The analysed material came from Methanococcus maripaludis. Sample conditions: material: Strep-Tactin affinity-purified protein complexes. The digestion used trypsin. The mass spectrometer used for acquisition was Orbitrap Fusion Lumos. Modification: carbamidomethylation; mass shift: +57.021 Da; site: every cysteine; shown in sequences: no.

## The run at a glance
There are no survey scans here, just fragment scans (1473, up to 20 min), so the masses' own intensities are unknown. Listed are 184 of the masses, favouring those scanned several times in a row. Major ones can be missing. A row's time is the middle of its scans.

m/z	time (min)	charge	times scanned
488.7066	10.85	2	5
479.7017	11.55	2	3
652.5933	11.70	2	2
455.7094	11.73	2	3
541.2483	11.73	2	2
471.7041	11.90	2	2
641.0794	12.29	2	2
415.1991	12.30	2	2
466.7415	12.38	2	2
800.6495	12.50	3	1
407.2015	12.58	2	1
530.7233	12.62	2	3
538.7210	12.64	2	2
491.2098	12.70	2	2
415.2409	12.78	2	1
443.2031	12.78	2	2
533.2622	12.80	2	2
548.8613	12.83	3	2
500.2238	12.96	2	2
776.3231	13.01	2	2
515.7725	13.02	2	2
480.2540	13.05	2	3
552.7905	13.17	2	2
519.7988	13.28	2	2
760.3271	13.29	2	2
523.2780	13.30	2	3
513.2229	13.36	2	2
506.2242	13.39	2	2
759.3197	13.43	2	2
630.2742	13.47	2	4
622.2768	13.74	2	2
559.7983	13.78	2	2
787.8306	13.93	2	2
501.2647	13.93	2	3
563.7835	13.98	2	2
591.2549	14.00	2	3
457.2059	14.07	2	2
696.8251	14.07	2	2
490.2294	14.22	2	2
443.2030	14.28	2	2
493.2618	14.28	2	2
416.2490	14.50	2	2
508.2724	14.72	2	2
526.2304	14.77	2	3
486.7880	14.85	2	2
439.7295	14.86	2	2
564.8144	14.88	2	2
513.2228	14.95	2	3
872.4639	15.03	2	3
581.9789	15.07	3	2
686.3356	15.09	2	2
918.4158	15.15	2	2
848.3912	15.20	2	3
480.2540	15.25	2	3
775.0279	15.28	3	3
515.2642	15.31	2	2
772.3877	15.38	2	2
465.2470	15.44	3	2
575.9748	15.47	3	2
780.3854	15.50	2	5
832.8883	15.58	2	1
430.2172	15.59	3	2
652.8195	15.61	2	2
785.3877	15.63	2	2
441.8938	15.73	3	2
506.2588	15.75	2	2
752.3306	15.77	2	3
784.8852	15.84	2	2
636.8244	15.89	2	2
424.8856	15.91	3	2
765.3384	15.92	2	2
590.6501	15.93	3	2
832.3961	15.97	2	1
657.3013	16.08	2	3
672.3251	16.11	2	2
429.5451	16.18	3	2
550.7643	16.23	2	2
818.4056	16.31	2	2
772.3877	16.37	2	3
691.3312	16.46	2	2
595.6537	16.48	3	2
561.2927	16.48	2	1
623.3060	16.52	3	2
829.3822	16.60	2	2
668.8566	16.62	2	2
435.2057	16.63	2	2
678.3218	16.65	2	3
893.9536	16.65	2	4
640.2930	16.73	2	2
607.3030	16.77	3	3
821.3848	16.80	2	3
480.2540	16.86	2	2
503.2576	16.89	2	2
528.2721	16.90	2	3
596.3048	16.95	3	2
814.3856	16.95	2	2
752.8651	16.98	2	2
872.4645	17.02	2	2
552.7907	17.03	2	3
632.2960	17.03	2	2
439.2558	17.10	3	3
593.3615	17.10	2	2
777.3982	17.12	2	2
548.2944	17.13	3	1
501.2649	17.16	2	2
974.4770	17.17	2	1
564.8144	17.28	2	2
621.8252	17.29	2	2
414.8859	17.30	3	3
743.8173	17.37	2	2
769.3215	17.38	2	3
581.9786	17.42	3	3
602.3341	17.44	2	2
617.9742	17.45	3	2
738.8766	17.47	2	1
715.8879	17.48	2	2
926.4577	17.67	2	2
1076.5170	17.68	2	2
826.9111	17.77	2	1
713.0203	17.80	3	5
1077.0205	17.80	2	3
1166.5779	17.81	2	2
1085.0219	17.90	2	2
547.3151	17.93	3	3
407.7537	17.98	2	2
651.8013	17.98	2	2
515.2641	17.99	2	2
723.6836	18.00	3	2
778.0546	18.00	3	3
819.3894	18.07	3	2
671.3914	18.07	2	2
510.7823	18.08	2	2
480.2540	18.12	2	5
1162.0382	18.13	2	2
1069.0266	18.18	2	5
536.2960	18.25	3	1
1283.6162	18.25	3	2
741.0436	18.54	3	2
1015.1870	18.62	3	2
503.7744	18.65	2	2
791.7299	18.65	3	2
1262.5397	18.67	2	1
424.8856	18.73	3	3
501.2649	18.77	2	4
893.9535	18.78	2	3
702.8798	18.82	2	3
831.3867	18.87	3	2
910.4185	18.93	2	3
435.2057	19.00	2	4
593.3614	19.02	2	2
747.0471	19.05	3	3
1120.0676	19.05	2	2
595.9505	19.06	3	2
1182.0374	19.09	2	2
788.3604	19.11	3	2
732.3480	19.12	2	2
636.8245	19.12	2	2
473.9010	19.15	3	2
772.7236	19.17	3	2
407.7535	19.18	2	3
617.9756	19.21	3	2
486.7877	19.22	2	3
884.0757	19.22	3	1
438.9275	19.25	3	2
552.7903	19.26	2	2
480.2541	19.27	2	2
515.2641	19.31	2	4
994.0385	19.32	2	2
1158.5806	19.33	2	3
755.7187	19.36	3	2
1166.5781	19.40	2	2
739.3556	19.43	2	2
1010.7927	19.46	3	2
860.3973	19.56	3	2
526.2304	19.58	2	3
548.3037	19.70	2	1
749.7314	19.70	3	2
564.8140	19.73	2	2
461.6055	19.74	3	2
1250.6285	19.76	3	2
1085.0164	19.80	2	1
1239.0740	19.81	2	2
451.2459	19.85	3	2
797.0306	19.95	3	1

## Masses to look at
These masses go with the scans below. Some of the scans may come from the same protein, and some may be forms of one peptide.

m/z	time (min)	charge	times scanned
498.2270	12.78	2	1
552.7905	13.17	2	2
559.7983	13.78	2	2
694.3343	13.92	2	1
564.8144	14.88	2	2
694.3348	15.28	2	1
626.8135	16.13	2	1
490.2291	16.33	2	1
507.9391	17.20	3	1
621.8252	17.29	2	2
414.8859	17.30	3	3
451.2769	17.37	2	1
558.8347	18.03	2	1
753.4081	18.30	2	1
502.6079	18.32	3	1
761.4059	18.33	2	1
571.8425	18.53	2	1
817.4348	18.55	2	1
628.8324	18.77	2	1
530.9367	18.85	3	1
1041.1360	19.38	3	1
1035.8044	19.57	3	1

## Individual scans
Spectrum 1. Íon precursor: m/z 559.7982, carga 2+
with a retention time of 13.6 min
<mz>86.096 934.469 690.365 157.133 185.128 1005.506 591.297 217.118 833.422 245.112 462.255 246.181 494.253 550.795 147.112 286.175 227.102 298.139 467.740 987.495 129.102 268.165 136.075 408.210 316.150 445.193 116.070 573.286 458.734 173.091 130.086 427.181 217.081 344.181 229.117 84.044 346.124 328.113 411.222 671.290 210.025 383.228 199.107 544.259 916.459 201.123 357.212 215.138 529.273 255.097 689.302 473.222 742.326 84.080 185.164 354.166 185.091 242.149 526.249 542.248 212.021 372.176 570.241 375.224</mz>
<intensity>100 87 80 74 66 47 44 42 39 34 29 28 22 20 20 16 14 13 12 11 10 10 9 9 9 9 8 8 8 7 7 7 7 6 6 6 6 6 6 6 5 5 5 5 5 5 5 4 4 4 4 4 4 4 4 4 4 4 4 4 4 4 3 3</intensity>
Ion assignments:
86.096	imm L/I
934.469	y(8)
690.365	y(6)
157.133	a(2)
185.128	b(2)
1005.506	y(9)
591.297	y(5)
217.118	internal TE(me)-CO
833.422	y(7)
245.112	internal TE(me)
462.255	y(4)
246.181	y(2)
494.253	y(9)-H2O++
550.795	p-H2O++
147.112	y(1)
286.175	b(3)
227.102	internal TE(me)-H2O
298.139	internal ATE(me)-H2O
467.740	y(8)++
987.495	y(9)-H2O
129.102	y(1)-H2O
268.165	b(3)-H2O
408.210	y(7)-H2O++
316.150	internal ATE(me)
445.193	internal VESE
573.286	y(5)-H2O
458.734	y(8)-H2O++
173.091	internal AT
130.086	y(1)-NH3
217.081	internal ES
344.181	internal TE(me)V
229.117	internal VE
84.044	imm E-H2O
346.124	internal ESE
328.113	internal ESE-H2O
411.222	b(4)-H2O
916.459	y(8)-H2O
201.123	internal VE-CO
357.212	y(3)-H2O
473.222	internal TE(me)VE
84.080	imm K-NH3
354.166	internal E(me)VE-H2O
372.176	internal E(me)VE
375.224	y(3)
Possible identities:
* IATE(me)VESEVK [90%]
Source protein: Ribonucleoside-triphosphate reductase (HNP97_001646, A0A7J9S1K7)

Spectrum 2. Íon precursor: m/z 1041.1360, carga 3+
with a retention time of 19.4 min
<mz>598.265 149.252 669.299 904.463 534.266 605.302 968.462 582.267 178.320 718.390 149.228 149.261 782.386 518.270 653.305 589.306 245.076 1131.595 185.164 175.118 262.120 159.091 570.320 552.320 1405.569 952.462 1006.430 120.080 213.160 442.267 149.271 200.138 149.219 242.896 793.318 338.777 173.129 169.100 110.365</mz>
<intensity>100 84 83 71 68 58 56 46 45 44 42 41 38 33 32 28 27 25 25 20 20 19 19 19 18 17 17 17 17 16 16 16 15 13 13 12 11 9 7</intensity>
Ion assignments:
598.265	y(4)
669.299	y(5)
968.462	y(7)
782.386	y(6)
185.164	a(2)
175.118	y(1)
159.091	imm W
570.320	b(6)
552.320	b(6)-H2O
1405.569	b(14)-NH3
1006.430	b(9)
120.080	imm F
213.160	b(2)
442.267	b(5)
Possible identities:
* VLSAAQCEM(ox)SGGQSIDEFNIWIAPYM(diox)R [20%]
* VLSAAQCEM(ox)SGGQSIDEFNIWLAPYM(diox)R [20%]
* another sequence or form [60%]
The I/L forms fit the peaks equally well.
Source protein: Ribonucleoside-triphosphate reductase (HNP97_001646, A0A7J9S1K7), if the peptide is right

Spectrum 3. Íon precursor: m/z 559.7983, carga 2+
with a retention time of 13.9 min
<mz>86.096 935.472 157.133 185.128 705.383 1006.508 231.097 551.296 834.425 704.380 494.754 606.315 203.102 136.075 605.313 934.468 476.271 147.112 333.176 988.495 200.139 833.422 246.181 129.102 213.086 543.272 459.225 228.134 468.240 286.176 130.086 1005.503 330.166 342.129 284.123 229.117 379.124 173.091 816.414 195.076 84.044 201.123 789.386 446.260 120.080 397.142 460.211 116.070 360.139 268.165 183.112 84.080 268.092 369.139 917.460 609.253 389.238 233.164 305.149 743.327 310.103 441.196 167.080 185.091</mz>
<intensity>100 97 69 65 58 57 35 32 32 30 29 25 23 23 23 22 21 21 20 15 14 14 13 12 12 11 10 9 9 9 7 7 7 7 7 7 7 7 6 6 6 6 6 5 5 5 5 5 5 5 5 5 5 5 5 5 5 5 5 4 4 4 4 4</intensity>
The same precursor as scan 1 and at about the same time. A modification may sit on another residue here, which would move the fragments between the two sites. Recurring here: that scan's b(2), b(3), y(1), y(2), y(7), y(8) and y(9).
Ion assignments:
86.096	imm L/I
157.133	a(2)
185.128	b(2)
231.097	internal TE
704.380	y(6)
203.102	internal TE-CO
605.313	y(5)
934.468	y(8)
476.271	y(4)
147.112	y(1)
833.422	y(7)
246.181	y(2)
129.102	y(1)-H2O
213.086	internal TE-H2O
459.225	y(8)-NH3++
286.176	b(3)
130.086	y(1)-NH3
1005.503	y(9)
330.166	internal TEV
342.129	internal ESE(me)-H2O
229.117	internal EV
173.091	internal AT
84.044	imm E-H2O
201.123	internal EV-CO
360.139	internal ESE(me)
268.165	b(3)-H2O
84.080	imm K-NH3
389.238	y(3)
Possible identities:
* IATEVESE(me)VK [90%]
Source protein: Ribonucleoside-triphosphate reductase (HNP97_001646, A0A7J9S1K7)

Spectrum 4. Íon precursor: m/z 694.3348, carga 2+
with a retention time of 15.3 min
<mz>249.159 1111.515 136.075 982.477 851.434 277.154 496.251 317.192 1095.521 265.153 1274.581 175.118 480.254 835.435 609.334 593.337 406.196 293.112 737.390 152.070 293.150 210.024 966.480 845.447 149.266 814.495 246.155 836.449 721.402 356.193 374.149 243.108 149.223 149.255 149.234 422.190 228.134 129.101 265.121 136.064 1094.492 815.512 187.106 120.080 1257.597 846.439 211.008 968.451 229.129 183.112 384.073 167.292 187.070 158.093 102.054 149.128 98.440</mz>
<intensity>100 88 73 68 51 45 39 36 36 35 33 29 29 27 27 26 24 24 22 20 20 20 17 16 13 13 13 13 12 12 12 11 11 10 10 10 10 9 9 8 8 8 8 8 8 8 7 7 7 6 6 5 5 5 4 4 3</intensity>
Ion assignments:
249.159	a(2)
1111.515	y(9)
136.075	imm Y
982.477	y(8)
277.154	b(2)
317.192	y(3)
1274.581	y(10)
175.118	y(1)
480.254	y(4)
835.435	y(7)
593.337	y(5)
406.196	b(3)
293.112	internal YE
246.155	y(2)
721.402	y(6)
356.193	internal NQI
243.108	internal NQ
1094.492	y(9)-NH3
229.129	y(2)-NH3
158.093	y(1)-NH3
102.054	imm E
Possible identities:
* IYEM(ox)NQIYAAR [99%]
Source protein: Ribonucleoside-triphosphate reductase (HNP97_001646, A0A7J9S1K7)

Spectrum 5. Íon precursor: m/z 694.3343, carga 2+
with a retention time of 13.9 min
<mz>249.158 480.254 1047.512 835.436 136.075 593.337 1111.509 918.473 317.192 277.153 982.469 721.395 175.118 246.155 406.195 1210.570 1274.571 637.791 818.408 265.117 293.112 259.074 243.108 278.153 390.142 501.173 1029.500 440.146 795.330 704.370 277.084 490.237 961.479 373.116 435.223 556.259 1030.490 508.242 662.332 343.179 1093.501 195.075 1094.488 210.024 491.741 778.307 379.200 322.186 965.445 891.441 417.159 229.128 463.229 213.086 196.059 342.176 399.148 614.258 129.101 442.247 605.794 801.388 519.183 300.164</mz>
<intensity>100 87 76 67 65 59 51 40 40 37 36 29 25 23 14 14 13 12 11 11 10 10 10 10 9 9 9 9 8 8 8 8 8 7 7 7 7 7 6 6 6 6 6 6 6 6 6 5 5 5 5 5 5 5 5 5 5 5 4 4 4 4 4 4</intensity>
Same precursor as scan 4. The peaks in common include that scan's y(3), y(4), y(5), y(6), y(7), y(8), y(9) and y(10).
Ion assignments:
249.158	a(2)
480.254	y(4)
1047.512	y(9)-CH4SO
835.436	y(7)
136.075	imm Y
593.337	y(5)
1111.509	y(9)
918.473	y(8)-CH4SO
317.192	y(3)
277.153	b(2)
982.469	y(8)
721.395	y(6)
175.118	y(1)
246.155	y(2)
406.195	b(3)
1210.570	y(10)-CH4SO
1274.571	y(10)
637.791	y(10)++
818.408	y(7)-NH3
265.117	internal YE-CO
293.112	internal YE
259.074	internal EM(ox)-H2O
243.108	internal NQ
390.142	internal M(ox)NQ
440.146	internal YEM(ox)
795.330	b(6)
704.370	y(6)-NH3
277.084	internal EM(ox)
556.259	y(9)++
662.332	p-CH4SO++
1093.501	y(9)-H2O
1094.488	y(9)-NH3
491.741	y(8)++
778.307	b(6)-NH3
965.445	y(8)-NH3
229.128	y(2)-NH3
463.229	y(4)-NH3
605.794	y(10)-CH4SO++
519.183	internal EM(ox)NQ
300.164	y(3)-NH3
Possible identities:
* IYEM(ox)NQIYAAR [99%]
Source protein: Ribonucleoside-triphosphate reductase (HNP97_001646, A0A7J9S1K7)

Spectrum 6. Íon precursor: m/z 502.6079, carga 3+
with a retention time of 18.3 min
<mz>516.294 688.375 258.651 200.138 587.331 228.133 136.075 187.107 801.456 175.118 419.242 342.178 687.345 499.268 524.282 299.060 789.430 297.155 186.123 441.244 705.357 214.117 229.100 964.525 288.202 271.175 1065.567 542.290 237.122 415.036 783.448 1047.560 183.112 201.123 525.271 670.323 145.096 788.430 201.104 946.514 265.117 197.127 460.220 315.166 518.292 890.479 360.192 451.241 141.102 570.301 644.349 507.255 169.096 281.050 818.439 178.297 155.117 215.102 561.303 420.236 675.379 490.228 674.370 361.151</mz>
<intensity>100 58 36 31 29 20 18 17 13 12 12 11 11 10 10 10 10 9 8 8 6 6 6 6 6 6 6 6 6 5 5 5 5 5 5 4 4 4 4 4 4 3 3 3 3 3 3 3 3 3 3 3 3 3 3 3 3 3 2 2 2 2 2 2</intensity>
Ion assignments:
516.294	y(4)
688.375	y(6)
258.651	y(4)++
200.138	a(2)
587.331	y(5)
228.133	b(2)
136.075	imm Y
801.456	y(7)
175.118	y(1)
419.242	y(3)
342.178	b(3)
687.345	b(6)-H2O
499.268	y(4)-NH3
524.282	b(5)-H2O
297.155	internal NVT-H2O
186.123	internal NV-CO
441.244	b(4)
705.357	b(6)
214.117	internal NV
229.100	internal PM
964.525	y(8)
288.202	y(2)
271.175	y(2)-NH3
1065.567	y(9)
542.290	b(5)
237.122	internal TY-CO
783.448	y(7)-H2O
1047.560	y(9)-H2O
183.112	internal VT-H2O
201.123	internal VT
525.271	b(5)-NH3
201.104	internal PM-CO
946.514	y(8)-H2O
265.117	internal TY
315.166	internal NVT
141.102	internal AP-CO
570.301	y(5)-NH3
169.096	internal AP
818.439	b(7)
Possible identities:
* NLNVTYLTAPMIR [99%]
Source protein: Ribonucleoside-triphosphate reductase (HNP97_001646, A0A7J9S1K7)

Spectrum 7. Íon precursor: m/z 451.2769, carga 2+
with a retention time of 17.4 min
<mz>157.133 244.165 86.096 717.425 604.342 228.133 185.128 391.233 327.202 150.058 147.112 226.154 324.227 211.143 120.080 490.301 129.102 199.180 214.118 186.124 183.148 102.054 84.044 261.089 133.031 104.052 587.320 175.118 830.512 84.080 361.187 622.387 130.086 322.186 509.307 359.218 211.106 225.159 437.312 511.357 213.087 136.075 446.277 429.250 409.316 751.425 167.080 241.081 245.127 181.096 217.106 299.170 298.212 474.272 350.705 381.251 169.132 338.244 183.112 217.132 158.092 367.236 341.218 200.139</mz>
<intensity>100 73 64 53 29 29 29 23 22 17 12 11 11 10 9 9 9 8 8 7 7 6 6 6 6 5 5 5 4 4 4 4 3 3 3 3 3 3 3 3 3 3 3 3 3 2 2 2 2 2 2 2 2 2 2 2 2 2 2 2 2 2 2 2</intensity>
Ion assignments:
157.133	a(2)
244.165	y(2)
86.096	imm L/I
717.425	y(6)
604.342	y(5)
228.133	internal LN
185.128	b(2)
391.233	y(3)
327.202	internal LNV
147.112	y(1)
226.154	y(2)-H2O
120.080	imm F
490.301	y(4)
129.102	y(1)-H2O
214.118	internal NV
186.124	internal NV-CO
587.320	y(5)-NH3
830.512	y(7)
84.080	imm K-NH3
361.187	internal NVF
130.086	y(1)-NH3
359.218	y(6)++
245.127	internal FP
298.212	b(3)
474.272	internal LNVF
350.705	y(6)-NH3++
217.132	internal FP-CO
341.218	internal LLN
200.139	internal LN-CO
Possible identities:
* ALLNVFPK [99%]
Source protein: Ribonucleoside-triphosphate reductase (HNP97_001646, A0A7J9S1K7)

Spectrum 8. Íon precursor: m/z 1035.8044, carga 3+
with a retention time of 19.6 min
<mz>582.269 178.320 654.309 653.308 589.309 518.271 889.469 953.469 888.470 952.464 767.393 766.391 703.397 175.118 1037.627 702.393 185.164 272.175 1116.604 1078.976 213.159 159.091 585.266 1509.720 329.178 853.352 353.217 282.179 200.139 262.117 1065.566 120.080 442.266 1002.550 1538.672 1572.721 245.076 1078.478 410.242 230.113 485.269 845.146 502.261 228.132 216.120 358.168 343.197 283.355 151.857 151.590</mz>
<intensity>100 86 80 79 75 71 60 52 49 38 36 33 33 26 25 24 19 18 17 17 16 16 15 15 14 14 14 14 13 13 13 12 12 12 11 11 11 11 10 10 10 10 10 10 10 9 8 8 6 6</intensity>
Ion assignments:
582.269	y(4)
653.308	y(5)
589.309	y(5)-CH4SO
518.271	y(4)-CH4SO
888.470	y(7)-CH4SO
952.464	y(7)
766.391	y(6)
175.118	y(1)
702.393	y(6)-CH4SO
185.164	a(2)
213.159	b(2)
159.091	imm W
353.217	b(4)-H2O
282.179	b(3)-H2O
1065.566	y(8)
120.080	imm F
442.266	b(5)
230.113	internal SAA
343.197	internal LSAA
Possible identities:
* VLSAAQCEM(ox)SGGQSIDEFNIWIAPYM(ox)R [45%]
* VLSAAQCEM(ox)SGGQSIDEFNIWLAPYM(ox)R [45%]
The I/L forms fit the peaks equally well.
Source protein: Ribonucleoside-triphosphate reductase (HNP97_001646, A0A7J9S1K7)

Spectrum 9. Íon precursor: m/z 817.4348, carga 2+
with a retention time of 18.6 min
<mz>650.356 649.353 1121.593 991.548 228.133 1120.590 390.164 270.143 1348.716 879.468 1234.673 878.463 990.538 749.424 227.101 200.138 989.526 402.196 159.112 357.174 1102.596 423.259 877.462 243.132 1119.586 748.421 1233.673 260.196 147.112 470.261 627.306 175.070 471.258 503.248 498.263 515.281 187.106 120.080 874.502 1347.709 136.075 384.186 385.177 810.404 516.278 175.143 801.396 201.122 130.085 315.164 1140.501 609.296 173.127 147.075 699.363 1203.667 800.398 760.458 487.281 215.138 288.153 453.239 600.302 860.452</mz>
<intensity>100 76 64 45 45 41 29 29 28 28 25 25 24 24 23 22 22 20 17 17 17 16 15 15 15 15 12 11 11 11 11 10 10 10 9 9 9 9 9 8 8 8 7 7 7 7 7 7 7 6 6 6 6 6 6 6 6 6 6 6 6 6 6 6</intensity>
Ion assignments:
649.353	y(5)
390.164	internal PEY
270.143	b(3)-H2O
990.538	y(8)
402.196	b(4)
357.174	internal NLE
423.259	y(3)
877.462	y(7)
1119.586	y(9)
748.421	y(6)
260.196	y(2)
147.112	y(1)
470.261	internal INLE
175.070	b(2)
503.248	internal PEYL
515.281	b(5)
136.075	imm Y
384.186	b(4)-H2O
130.085	y(1)-NH3
315.164	internal SIN
147.075	a(2)
288.153	b(3)
Possible identities:
* SSINLELEVPEYLK [99%]
Source protein: Ribonucleoside-triphosphate reductase (HNP97_001646, A0A7J9S1K7)

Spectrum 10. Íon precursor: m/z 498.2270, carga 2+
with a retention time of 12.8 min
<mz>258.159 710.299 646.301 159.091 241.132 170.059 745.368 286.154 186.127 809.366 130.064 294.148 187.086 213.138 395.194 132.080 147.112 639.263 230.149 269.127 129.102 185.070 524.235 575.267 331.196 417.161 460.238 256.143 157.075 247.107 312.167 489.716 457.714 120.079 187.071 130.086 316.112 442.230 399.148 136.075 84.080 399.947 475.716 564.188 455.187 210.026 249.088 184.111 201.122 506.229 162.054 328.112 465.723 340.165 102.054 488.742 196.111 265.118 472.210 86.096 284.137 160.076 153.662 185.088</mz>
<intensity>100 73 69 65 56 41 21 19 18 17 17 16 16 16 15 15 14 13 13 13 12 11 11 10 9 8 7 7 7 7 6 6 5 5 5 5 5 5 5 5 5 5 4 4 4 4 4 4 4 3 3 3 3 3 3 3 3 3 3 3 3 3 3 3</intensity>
Ion assignments:
258.159	a(2)
710.299	y(6)
646.301	y(6)-CH4SO
159.091	imm W
745.368	y(7)-CH4SO
286.154	b(2)
809.366	y(7)
294.148	y(2)
395.194	y(3)
147.112	y(1)
639.263	y(5)
230.149	y(2)-CH4SO
129.102	y(1)-H2O
524.235	y(4)
575.267	y(5)-CH4SO
331.196	y(3)-CH4SO
417.161	internal ADET
460.238	y(4)-CH4SO
489.716	p-NH3++
187.071	internal AD
130.086	y(1)-NH3
316.112	internal ADE
84.080	imm K-NH3
249.088	internal TM(ox)
506.229	y(4)-H2O
102.054	imm E
Possible identities:
* WVADETM(ox)K [99%]
Source protein: Ribonucleoside-triphosphate reductase (HNP97_001646, A0A7J9S1K7)

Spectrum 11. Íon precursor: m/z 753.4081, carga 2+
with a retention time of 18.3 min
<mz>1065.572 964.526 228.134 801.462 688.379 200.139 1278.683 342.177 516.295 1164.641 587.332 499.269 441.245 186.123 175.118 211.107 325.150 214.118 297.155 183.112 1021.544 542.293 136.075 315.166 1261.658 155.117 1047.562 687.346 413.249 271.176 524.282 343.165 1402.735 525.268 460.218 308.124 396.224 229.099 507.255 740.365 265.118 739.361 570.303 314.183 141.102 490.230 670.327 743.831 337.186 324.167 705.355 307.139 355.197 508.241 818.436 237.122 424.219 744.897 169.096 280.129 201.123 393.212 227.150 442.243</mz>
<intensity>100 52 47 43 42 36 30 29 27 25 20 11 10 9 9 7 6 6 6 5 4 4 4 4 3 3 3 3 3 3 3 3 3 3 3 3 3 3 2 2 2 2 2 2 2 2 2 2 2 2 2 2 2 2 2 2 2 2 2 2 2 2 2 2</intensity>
Same neutral mass as scan 6, at another charge and at about the same time. The peaks in common include scan 6's b(7), y(1), y(4), y(5), y(6), y(7), y(8) and y(9).
Ion assignments:
1065.572	y(9)
964.526	y(8)
228.134	b(2)
801.462	y(7)
688.379	y(6)
200.139	a(2)
1278.683	y(11)
342.177	b(3)
516.295	y(4)
1164.641	y(10)
587.332	y(5)
499.269	y(4)-NH3
441.245	b(4)
186.123	internal NV-CO
175.118	y(1)
211.107	b(2)-NH3
325.150	b(3)-NH3
214.118	internal NV
297.155	internal NVT-H2O
183.112	internal VT-H2O
542.293	b(5)
136.075	imm Y
315.166	internal NVT
1261.658	y(11)-NH3
1047.562	y(9)-H2O
687.346	b(6)-H2O
413.249	a(4)
271.176	y(2)-NH3
524.282	b(5)-H2O
525.268	b(5)-NH3
229.099	internal PM
265.118	internal TY
570.303	y(5)-NH3
314.183	a(3)
141.102	internal AP-CO
324.167	b(3)-H2O
705.355	b(6)
818.436	b(7)
237.122	internal TY-CO
424.219	b(4)-NH3
744.897	p-NH3++
169.096	internal AP
201.123	internal VT
Possible identities:
* NLNVTYLTAPMIR [99%]
Source protein: Ribonucleoside-triphosphate reductase (HNP97_001646, A0A7J9S1K7)

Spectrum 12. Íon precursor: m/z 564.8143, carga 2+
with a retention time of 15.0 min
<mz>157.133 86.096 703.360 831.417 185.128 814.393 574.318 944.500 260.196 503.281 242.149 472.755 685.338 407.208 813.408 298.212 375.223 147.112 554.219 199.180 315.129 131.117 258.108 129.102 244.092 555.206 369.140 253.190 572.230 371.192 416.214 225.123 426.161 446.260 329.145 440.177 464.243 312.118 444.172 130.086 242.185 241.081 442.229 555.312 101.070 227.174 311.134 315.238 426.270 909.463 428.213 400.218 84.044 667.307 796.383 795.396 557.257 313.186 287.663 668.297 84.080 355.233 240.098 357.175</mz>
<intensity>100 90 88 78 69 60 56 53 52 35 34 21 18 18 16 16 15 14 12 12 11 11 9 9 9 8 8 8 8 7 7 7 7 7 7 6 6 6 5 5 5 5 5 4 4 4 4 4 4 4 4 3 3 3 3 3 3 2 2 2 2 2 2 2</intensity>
Ion assignments:
157.133	a(2)
86.096	imm L/I
703.360	y(7)
831.417	y(8)
185.128	b(2)
814.393	y(8)-NH3
574.318	y(6)
944.500	y(9)
260.196	y(2)
503.281	y(5)
242.149	internal IQ
472.755	y(9)++
407.208	y(8)-H2O++
813.408	y(8)-H2O
298.212	b(3)
375.223	y(3)
147.112	y(1)
199.180	internal LI-CO
315.129	internal AGAD
258.108	internal QE
129.102	y(1)-H2O
244.092	internal GAD
371.192	internal IQE
416.214	y(8)++
446.260	y(4)
329.145	internal QEA
464.243	y(9)-NH3++
130.086	y(1)-NH3
242.185	y(2)-H2O
442.229	internal IQEA
555.312	b(5)
101.070	imm Q
227.174	internal LI
311.134	internal QEA-H2O
426.270	b(4)
84.044	imm E-H2O
287.663	y(6)++
84.080	imm K-NH3
355.233	internal LIQ
240.098	internal QE-H2O
357.175	internal GADL
Possible identities:
* ALIQEAGADLK [99%]
Source protein: Ribonucleoside-triphosphate reductase (HNP97_001646, A0A7J9S1K7)

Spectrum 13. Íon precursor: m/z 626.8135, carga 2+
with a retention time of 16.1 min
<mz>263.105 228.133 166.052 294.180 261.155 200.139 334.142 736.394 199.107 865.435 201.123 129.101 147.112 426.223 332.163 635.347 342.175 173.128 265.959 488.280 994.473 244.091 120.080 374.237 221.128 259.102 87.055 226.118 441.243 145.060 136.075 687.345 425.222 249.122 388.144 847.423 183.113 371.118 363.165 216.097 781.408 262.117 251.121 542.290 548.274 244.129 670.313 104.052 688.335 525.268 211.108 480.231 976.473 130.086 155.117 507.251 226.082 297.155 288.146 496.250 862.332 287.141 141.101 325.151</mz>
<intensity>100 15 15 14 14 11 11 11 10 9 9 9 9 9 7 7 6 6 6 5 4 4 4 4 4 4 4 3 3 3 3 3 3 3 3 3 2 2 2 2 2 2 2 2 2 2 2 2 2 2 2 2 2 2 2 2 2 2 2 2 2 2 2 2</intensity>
Relative to scan 11, the neutral mass is about 253.19 Da lighter. Shared peaks include that scan's b(2), b(3), b(4) and b(5). Shifted by that mass: that scan's y(4) to 263.105 (y(2) here), y(5) to 334.142 (y(3) here), y(7) to 548.274 (y(5) here).
Ion assignments:
263.105	y(2)
228.133	b(2)
166.052	y(1)
200.139	a(2)
334.142	y(3)
199.107	y(2)-CH4SO
201.123	internal VT
342.175	b(3)
173.128	internal VT-CO
87.055	a(1)
441.243	b(4)
136.075	imm Y
687.345	b(6)-H2O
183.113	internal VT-H2O
542.290	b(5)
548.274	y(5)
104.052	imm M
525.268	b(5)-NH3
211.108	b(2)-NH3
325.151	b(3)-NH3
Possible identities:
* NLNVTYLTAPM(ox) [98%]
Source protein: Ribonucleoside-triphosphate reductase (HNP97_001646, A0A7J9S1K7)

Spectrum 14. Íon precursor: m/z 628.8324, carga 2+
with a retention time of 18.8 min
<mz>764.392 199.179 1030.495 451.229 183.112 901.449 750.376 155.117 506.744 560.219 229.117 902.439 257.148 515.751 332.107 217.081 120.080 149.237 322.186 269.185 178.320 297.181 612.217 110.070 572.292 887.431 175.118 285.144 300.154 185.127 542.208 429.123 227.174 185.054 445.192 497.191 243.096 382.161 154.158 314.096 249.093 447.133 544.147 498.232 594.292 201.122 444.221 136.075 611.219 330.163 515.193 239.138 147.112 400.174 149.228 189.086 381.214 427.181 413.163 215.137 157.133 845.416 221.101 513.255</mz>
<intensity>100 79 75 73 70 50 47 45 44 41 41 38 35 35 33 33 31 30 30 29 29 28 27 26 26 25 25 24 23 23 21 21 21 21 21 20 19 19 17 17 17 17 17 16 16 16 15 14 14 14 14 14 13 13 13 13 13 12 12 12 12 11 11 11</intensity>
Ion assignments:
764.392	y(6)
199.179	a(2)
1030.495	y(8)
451.229	y(7)++
901.449	y(7)
506.744	y(8)-H2O++
515.751	y(8)++
120.080	imm F
322.186	y(2)
110.070	imm H
572.292	y(9)++
175.118	y(1)
300.154	internal GLE
227.174	b(2)
594.292	y(4)
Possible identities:
* LIEHGLEE(me)FR [55%]
* LIEHGLE(me)EFR [20%]
* LIE(me)HGLEEFR [15%]
Positional isomers that this scan does not fully resolve.
Source protein: Ribonucleoside-triphosphate reductase (HNP97_001646, A0A7J9S1K7)

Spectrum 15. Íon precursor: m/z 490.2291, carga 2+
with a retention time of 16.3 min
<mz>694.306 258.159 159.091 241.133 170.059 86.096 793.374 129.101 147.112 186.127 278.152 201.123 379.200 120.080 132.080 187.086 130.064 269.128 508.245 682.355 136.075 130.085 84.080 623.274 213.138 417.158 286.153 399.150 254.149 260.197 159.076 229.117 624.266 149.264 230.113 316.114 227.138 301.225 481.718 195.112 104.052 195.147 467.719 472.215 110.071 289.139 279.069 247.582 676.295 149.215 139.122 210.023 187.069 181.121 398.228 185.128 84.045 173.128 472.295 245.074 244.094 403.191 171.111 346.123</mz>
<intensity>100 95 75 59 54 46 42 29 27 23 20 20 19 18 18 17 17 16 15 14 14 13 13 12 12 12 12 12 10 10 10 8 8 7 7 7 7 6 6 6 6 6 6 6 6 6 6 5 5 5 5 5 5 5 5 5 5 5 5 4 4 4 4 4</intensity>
Against scan 10, the neutral mass is about 16.00 Da lighter. The peaks in common include scan 10's b(2) and y(1). Shifted by that mass: that scan's y(2) to 278.152, y(3) to 379.200, y(4) to 508.245, y(5) to 623.274, y(6) to 694.306.
Ion assignments:
694.306	y(6)
258.159	a(2)
159.091	imm W
793.374	y(7)
129.101	y(1)-H2O
147.112	y(1)
278.152	y(2)
379.200	y(3)
508.245	y(4)
130.085	y(1)-NH3
84.080	imm K-NH3
623.274	y(5)
417.158	internal ADET
286.153	b(2)
159.076	internal AD-CO
316.114	internal ADE
481.718	p-NH3++
104.052	imm M
472.215	b(4)
676.295	y(6)-H2O
187.069	internal AD
84.045	imm E-H2O
245.074	internal DE
171.111	internal VA
346.123	internal DET
Possible identities:
* WVADETMK [99%]
Source protein: Ribonucleoside-triphosphate reductase (HNP97_001646, A0A7J9S1K7)

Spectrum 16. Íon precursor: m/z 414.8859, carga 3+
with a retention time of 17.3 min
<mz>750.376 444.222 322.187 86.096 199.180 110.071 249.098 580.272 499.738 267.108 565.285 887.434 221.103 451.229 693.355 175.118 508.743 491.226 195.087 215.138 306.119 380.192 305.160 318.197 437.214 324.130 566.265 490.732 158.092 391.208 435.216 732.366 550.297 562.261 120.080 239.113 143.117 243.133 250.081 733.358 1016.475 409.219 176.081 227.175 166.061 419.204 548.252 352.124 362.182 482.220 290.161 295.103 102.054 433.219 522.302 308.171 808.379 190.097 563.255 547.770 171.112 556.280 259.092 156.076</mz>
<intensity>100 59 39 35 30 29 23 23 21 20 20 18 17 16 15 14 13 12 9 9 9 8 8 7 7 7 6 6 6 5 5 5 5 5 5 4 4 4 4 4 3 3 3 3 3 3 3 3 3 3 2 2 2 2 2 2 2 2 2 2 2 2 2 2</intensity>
Ion assignments:
750.376	y(6)
444.222	y(7)++
322.187	y(2)
86.096	imm L/I
199.180	a(2)
110.071	imm H
249.098	internal EH-H2O
580.272	y(4)
499.738	y(8)-H2O++
267.108	internal EH
565.285	y(9)++
887.434	y(7)
451.229	y(3)
693.355	y(5)
175.118	y(1)
508.743	y(8)++
195.087	internal HG
215.138	internal IE-CO
306.119	internal EHG-H2O
380.192	internal IEH
305.160	y(2)-NH3
437.214	internal IEHG
324.130	internal EHG
158.092	y(1)-NH3
435.216	y(7)-H2O++
732.366	y(6)-H2O
550.297	b(5)
562.261	y(4)-H2O
120.080	imm F
239.113	internal EH-CO
143.117	internal GL-CO
243.133	internal IE
1016.475	y(8)
227.175	b(2)
362.182	internal IEH-H2O
102.054	imm E
433.219	y(3)-H2O
522.302	a(5)
308.171	internal HGL
171.112	internal GL
556.280	y(9)-H2O++
259.092	internal EE
Possible identities:
* LIEHGLEEFR [99%]
Source protein: Ribonucleoside-triphosphate reductase (HNP97_001646, A0A7J9S1K7)

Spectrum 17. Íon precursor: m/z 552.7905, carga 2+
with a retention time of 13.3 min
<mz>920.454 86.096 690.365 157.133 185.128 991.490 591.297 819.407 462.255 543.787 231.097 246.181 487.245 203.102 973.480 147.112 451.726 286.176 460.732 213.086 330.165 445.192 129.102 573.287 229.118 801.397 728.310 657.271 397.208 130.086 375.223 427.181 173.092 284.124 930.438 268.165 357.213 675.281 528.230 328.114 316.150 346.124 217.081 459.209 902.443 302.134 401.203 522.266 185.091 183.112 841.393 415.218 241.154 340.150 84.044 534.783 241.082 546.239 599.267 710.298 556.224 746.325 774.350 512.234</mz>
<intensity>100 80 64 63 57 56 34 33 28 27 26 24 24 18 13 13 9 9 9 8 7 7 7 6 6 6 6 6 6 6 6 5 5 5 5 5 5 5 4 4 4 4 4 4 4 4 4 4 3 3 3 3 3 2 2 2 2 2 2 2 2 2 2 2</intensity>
Relative to scan 1, the neutral mass is about 14.02 Da lighter. The peaks in common include scan 1's b(2), b(3), y(1), y(2), y(3), y(4), y(5) and y(6). Shifted by that mass, divided by the ion's charge: scan 1's y(7) to 819.407, y(8) to 920.454, y(8)++ to 460.732, y(9) to 991.490.
Ion assignments:
920.454	y(8)
86.096	imm L/I
690.365	y(6)
157.133	a(2)
185.128	b(2)
991.490	y(9)
591.297	y(5)
819.407	y(7)
462.255	y(4)
543.787	p-H2O++
231.097	internal TE
246.181	y(2)
487.245	y(9)-H2O++
203.102	internal TE-CO
973.480	y(9)-H2O
147.112	y(1)
451.726	y(8)-H2O++
286.176	b(3)
460.732	y(8)++
213.086	internal TE-H2O
330.165	internal TEV
445.192	internal EVES
129.102	y(1)-H2O
573.287	y(5)-H2O
229.118	internal EV
801.397	y(7)-H2O
397.208	b(4)-H2O
130.086	y(1)-NH3
375.223	y(3)
173.092	internal AT
284.124	internal ATE-H2O
268.165	b(3)-H2O
357.213	y(3)-H2O
328.114	internal ESE-H2O
316.150	internal VES
346.124	internal ESE
217.081	internal ES
459.209	internal TEVE
902.443	y(8)-H2O
302.134	internal ATE
401.203	y(7)-H2O++
841.393	b(8)-H2O
415.218	b(4)
84.044	imm E-H2O
Possible identities:
* IATEVESEVK [99%]
Source protein: Ribonucleoside-triphosphate reductase (HNP97_001646, A0A7J9S1K7)

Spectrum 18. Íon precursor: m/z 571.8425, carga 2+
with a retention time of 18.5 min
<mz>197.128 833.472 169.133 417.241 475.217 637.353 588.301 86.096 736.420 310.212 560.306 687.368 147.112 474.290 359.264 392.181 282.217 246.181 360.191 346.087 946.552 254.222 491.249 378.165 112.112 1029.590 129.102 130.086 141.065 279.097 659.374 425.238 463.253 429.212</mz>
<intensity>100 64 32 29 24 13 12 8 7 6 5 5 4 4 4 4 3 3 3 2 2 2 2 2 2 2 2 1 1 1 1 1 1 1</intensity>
Ion assignments:
197.128	b(2)
833.472	y(7)
169.133	a(2)
417.241	y(7)++
475.217	internal PVYD
637.353	y(5)
588.301	internal PVYDI
86.096	imm L/I
736.420	y(6)
310.212	b(3)
687.368	internal PVYDIV
147.112	y(1)
474.290	y(4)
359.264	y(3)
392.181	internal YDI
282.217	a(3)
246.181	y(2)
360.191	internal PVY
946.552	y(8)
491.249	internal VYDI
378.165	internal VYD
112.112	a(1)
129.102	y(1)-H2O
130.086	y(1)-NH3
279.097	internal YD
Possible identities:
* (+26)-LGIPVYDIVK [70%]
* another sequence or form [30%]
Source protein: Ribonucleoside-triphosphate reductase (HNP97_001646, A0A7J9S1K7), if the peptide is right

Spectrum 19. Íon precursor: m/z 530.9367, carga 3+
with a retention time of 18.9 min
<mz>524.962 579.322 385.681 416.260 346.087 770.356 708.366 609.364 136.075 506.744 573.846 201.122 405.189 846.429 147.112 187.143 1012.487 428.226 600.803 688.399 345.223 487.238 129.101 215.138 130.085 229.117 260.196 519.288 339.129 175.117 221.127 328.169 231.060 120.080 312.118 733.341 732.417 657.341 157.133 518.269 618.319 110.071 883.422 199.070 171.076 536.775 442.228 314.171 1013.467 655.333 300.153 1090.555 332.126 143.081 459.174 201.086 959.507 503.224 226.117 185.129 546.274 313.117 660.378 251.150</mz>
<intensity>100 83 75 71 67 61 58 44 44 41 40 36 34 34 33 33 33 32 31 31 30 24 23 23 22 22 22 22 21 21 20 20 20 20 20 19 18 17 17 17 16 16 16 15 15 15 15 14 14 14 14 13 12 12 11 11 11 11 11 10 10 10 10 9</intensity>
Ion assignments:
579.322	y(5)
385.681	b(7)++
416.260	y(4)
770.356	b(7)
708.366	y(6)
136.075	imm Y
506.744	b(9)++
405.189	b(4)
1012.487	b(9)
345.223	y(3)
175.117	y(1)
328.169	b(6)++
518.269	b(5)
110.071	imm H
442.228	b(8)++
655.333	b(6)
Possible identities:
* GD(-h2o)IHLHDLEYAAVR [85%]
* another sequence or form [15%]
Source protein: Ribonucleoside-triphosphate reductase (HNP97_001646, A0A7J9S1K7)

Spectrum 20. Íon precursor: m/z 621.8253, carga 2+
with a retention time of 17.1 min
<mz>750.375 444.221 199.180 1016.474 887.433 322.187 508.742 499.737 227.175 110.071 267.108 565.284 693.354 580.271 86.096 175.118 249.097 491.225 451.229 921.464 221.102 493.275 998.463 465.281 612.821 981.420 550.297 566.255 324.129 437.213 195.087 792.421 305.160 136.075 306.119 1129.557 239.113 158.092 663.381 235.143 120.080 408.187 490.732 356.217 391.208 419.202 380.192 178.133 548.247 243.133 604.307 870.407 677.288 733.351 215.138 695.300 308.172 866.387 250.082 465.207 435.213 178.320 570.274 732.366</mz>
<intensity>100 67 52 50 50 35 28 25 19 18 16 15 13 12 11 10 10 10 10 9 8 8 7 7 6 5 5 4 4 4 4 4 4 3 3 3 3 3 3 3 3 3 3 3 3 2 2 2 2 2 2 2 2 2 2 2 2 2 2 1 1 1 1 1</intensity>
Same neutral mass as scan 16, in a different charge state and at about the same time. Recurring here: that scan's y(4), y(5), y(6), y(7), y(7)++, y(8), y(8)++ and y(9)++.
Ion assignments:
750.375	y(6)
444.221	y(7)++
199.180	a(2)
1016.474	y(8)
887.433	y(7)
322.187	y(2)
508.742	y(8)++
499.737	y(8)-H2O++
227.175	b(2)
110.071	imm H
267.108	internal EH
565.284	y(9)++
693.354	y(5)
580.271	y(4)
86.096	imm L/I
175.118	y(1)
249.097	internal EH-H2O
451.229	y(3)
921.464	b(8)
493.275	b(4)
998.463	y(8)-H2O
465.281	a(4)
612.821	p-H2O++
550.297	b(5)
324.129	internal EHG
437.213	internal IEHG
195.087	internal HG
792.421	b(7)
305.160	y(2)-NH3
306.119	internal EHG-H2O
1129.557	y(9)
239.113	internal EH-CO
158.092	y(1)-NH3
663.381	b(6)
120.080	imm F
356.217	b(3)
380.192	internal IEH
243.133	internal IE
870.407	y(7)-NH3
733.351	y(6)-NH3
215.138	internal IE-CO
308.172	internal HGL
435.213	y(7)-H2O++
732.366	y(6)-H2O
Possible identities:
* LIEHGLEEFR [99%]
Source protein: Ribonucleoside-triphosphate reductase (HNP97_001646, A0A7J9S1K7)

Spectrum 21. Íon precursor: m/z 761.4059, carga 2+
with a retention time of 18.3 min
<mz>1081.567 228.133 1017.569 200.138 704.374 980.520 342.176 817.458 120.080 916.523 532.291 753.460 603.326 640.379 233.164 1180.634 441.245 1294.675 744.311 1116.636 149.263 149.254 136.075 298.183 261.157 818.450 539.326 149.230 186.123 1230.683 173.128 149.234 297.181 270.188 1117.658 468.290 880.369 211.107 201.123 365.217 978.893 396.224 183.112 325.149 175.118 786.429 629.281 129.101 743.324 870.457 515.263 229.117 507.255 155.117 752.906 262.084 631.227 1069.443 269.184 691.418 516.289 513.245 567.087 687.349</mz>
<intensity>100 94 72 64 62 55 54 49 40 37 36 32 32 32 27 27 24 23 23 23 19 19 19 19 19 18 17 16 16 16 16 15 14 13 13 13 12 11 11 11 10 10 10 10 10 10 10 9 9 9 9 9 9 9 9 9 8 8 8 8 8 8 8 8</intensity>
Compared with scan 6, the neutral mass is about 16.00 Da heavier. Recurring here: scan 6's b(2), b(3), b(4) and y(1). Shifted by that mass: scan 6's y(4) to 532.291, y(5) to 603.326, y(6) to 704.374, y(7) to 817.458, y(8) to 980.520.
Ion assignments:
1081.567	y(9)
228.133	b(2)
1017.569	y(9)-CH4SO
200.138	a(2)
704.374	y(6)
980.520	y(8)
342.176	b(3)
817.458	y(7)
916.523	y(8)-CH4SO
532.291	y(4)
753.460	y(7)-CH4SO
603.326	y(5)
640.379	y(6)-CH4SO
1180.634	y(10)
441.245	b(4)
1294.675	y(11)
1116.636	y(10)-CH4SO
136.075	imm Y
539.326	y(5)-CH4SO
1230.683	y(11)-CH4SO
173.128	internal VT-CO
468.290	y(4)-CH4SO
211.107	b(2)-NH3
201.123	internal VT
183.112	internal VT-H2O
325.149	b(3)-NH3
175.118	y(1)
515.263	y(4)-NH3
687.349	b(6)-H2O
Possible identities:
* NLNVTYLTAPM(ox)IR [99%]
Source protein: Ribonucleoside-triphosphate reductase (HNP97_001646, A0A7J9S1K7)

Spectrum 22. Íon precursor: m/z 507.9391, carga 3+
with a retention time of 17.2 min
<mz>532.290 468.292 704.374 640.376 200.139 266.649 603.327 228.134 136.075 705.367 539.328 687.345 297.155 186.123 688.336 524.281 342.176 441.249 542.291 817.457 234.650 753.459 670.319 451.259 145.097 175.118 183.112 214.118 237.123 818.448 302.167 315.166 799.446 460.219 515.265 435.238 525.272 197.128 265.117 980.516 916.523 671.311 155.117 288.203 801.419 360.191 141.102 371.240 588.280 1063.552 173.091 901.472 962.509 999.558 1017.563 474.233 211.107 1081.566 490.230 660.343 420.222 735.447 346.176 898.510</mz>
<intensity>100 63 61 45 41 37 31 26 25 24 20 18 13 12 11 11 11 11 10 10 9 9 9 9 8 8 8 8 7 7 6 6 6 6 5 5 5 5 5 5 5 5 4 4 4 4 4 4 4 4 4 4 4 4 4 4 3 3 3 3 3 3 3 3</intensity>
The same neutral mass as scan 21, at another charge. Recurring here: that scan's b(4), y(1), y(4), y(5), y(6), y(7), y(8) and y(9).
Ion assignments:
532.290	y(4)
468.292	y(4)-CH4SO
704.374	y(6)
640.376	y(6)-CH4SO
200.139	a(2)
266.649	y(4)++
603.327	y(5)
228.134	b(2)
136.075	imm Y
539.328	y(5)-CH4SO
687.345	b(6)-H2O
297.155	internal NVT-H2O
186.123	internal NV-CO
524.281	b(5)-H2O
342.176	b(3)
441.249	b(4)
542.291	b(5)
817.457	y(7)
234.650	y(4)-CH4SO++
753.459	y(7)-CH4SO
145.097	internal TA-CO
175.118	y(1)
214.118	internal NV
237.123	internal TY-CO
302.167	y(5)++
315.166	internal NVT
799.446	y(7)-H2O
515.265	y(4)-NH3
435.238	y(3)
265.117	internal TY
980.516	y(8)
916.523	y(8)-CH4SO
288.203	y(2)
801.419	b(7)-NH3
371.240	y(3)-CH4SO
1063.552	y(9)-H2O
173.091	internal TA
901.472	b(8)-H2O
962.509	y(8)-H2O
1017.563	y(9)-CH4SO
211.107	b(2)-NH3
1081.566	y(9)
Possible identities:
* NLNVTYLTAPM(ox)IR [99%]
Source protein: Ribonucleoside-triphosphate reductase (HNP97_001646, A0A7J9S1K7)

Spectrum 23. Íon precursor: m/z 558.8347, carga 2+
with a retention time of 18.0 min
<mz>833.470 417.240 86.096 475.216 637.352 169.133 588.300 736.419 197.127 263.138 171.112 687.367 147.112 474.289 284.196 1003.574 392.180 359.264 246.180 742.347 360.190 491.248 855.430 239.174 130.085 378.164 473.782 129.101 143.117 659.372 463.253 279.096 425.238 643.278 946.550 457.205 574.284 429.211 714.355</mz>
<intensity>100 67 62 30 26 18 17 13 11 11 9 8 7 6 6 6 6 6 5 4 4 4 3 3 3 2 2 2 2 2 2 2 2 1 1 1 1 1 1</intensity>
Ion assignments:
833.470	y(7)
417.240	y(7)++
86.096	imm L/I
475.216	internal PVYD
637.352	y(5)
169.133	internal PV-CO
588.300	internal PVYDI
736.419	y(6)
197.127	internal PV
263.138	internal VY
171.112	b(2)
687.367	internal PVYDIV
147.112	y(1)
474.289	y(4)
284.196	b(3)
1003.574	y(9)
392.180	internal YDI
359.264	y(3)
246.180	y(2)
360.190	internal PVY
491.248	internal VYDI
130.085	y(1)-NH3
378.164	internal VYD
473.782	y(8)++
129.101	y(1)-H2O
143.117	a(2)
279.096	internal YD
946.550	y(8)
Possible identities:
* LGIPVYDIVK [99%]
Source protein: Ribonucleoside-triphosphate reductase (HNP97_001646, A0A7J9S1K7)

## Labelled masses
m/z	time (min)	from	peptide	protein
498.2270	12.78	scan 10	WVADETM(ox)K	Ribonucleoside-triphosphate reductase (A0A7J9S1K7)
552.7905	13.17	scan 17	IATEVESEVK	Ribonucleoside-triphosphate reductase (A0A7J9S1K7)
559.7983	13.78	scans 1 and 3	IATE(me)VESEVK	Ribonucleoside-triphosphate reductase (A0A7J9S1K7)
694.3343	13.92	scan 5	IYEM(ox)NQIYAAR	Ribonucleoside-triphosphate reductase (A0A7J9S1K7)
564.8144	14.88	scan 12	ALIQEAGADLK	Ribonucleoside-triphosphate reductase (A0A7J9S1K7)
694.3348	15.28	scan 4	IYEM(ox)NQIYAAR	Ribonucleoside-triphosphate reductase (A0A7J9S1K7)
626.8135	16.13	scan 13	NLNVTYLTAPM(ox)	Ribonucleoside-triphosphate reductase (A0A7J9S1K7)
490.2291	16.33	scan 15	WVADETMK	Ribonucleoside-triphosphate reductase (A0A7J9S1K7)
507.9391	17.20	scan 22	NLNVTYLTAPM(ox)IR	Ribonucleoside-triphosphate reductase (A0A7J9S1K7)
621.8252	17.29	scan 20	LIEHGLEEFR	Ribonucleoside-triphosphate reductase (A0A7J9S1K7)
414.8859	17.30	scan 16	LIEHGLEEFR	Ribonucleoside-triphosphate reductase (A0A7J9S1K7)
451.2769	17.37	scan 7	ALLNVFPK	Ribonucleoside-triphosphate reductase (A0A7J9S1K7)
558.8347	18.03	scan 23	LGIPVYDIVK	Ribonucleoside-triphosphate reductase (A0A7J9S1K7)
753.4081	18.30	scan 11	NLNVTYLTAPMIR	Ribonucleoside-triphosphate reductase (A0A7J9S1K7)
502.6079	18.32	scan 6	NLNVTYLTAPMIR	Ribonucleoside-triphosphate reductase (A0A7J9S1K7)
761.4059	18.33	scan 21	NLNVTYLTAPM(ox)IR	Ribonucleoside-triphosphate reductase (A0A7J9S1K7)
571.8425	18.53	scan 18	(+26)-LGIPVYDIVK (uncertain)	Ribonucleoside-triphosphate reductase (A0A7J9S1K7), if the peptide is right
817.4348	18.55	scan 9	SSINLELEVPEYLK	Ribonucleoside-triphosphate reductase (A0A7J9S1K7)
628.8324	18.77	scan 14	LIEHGLEE(me)FR (site uncertain)	Ribonucleoside-triphosphate reductase (A0A7J9S1K7)
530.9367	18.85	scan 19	GD(-h2o)IHLHDLEYAAVR	Ribonucleoside-triphosphate reductase (A0A7J9S1K7)
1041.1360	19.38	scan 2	VLSAAQCEM(ox)SGGQSIDEFNIWIAPYM(diox)R (only a guess)	Ribonucleoside-triphosphate reductase (A0A7J9S1K7), if the peptide is right
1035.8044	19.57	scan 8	VLSAAQCEM(ox)SGGQSIDEFNIWIAPYM(ox)R (I or L uncertain)	Ribonucleoside-triphosphate reductase (A0A7J9S1K7)

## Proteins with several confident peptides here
- Scans 1, 3, 4, 5, 6, 7, 8, 9, 10, 11, 12, 13, 14, 15, 16, 17, 19, 20, 21, 22 and 23: 12 peptides of Ribonucleoside-triphosphate reductase (HNP97_001646, A0A7J9S1K7). These scans cover residues 112-122, 127-149, 156-165, 171-180, 202-209, 212-219, 228-241, 285-311, 326-336 and 343-356 of its 770 residues. Scans 2 and 18 may belong here too.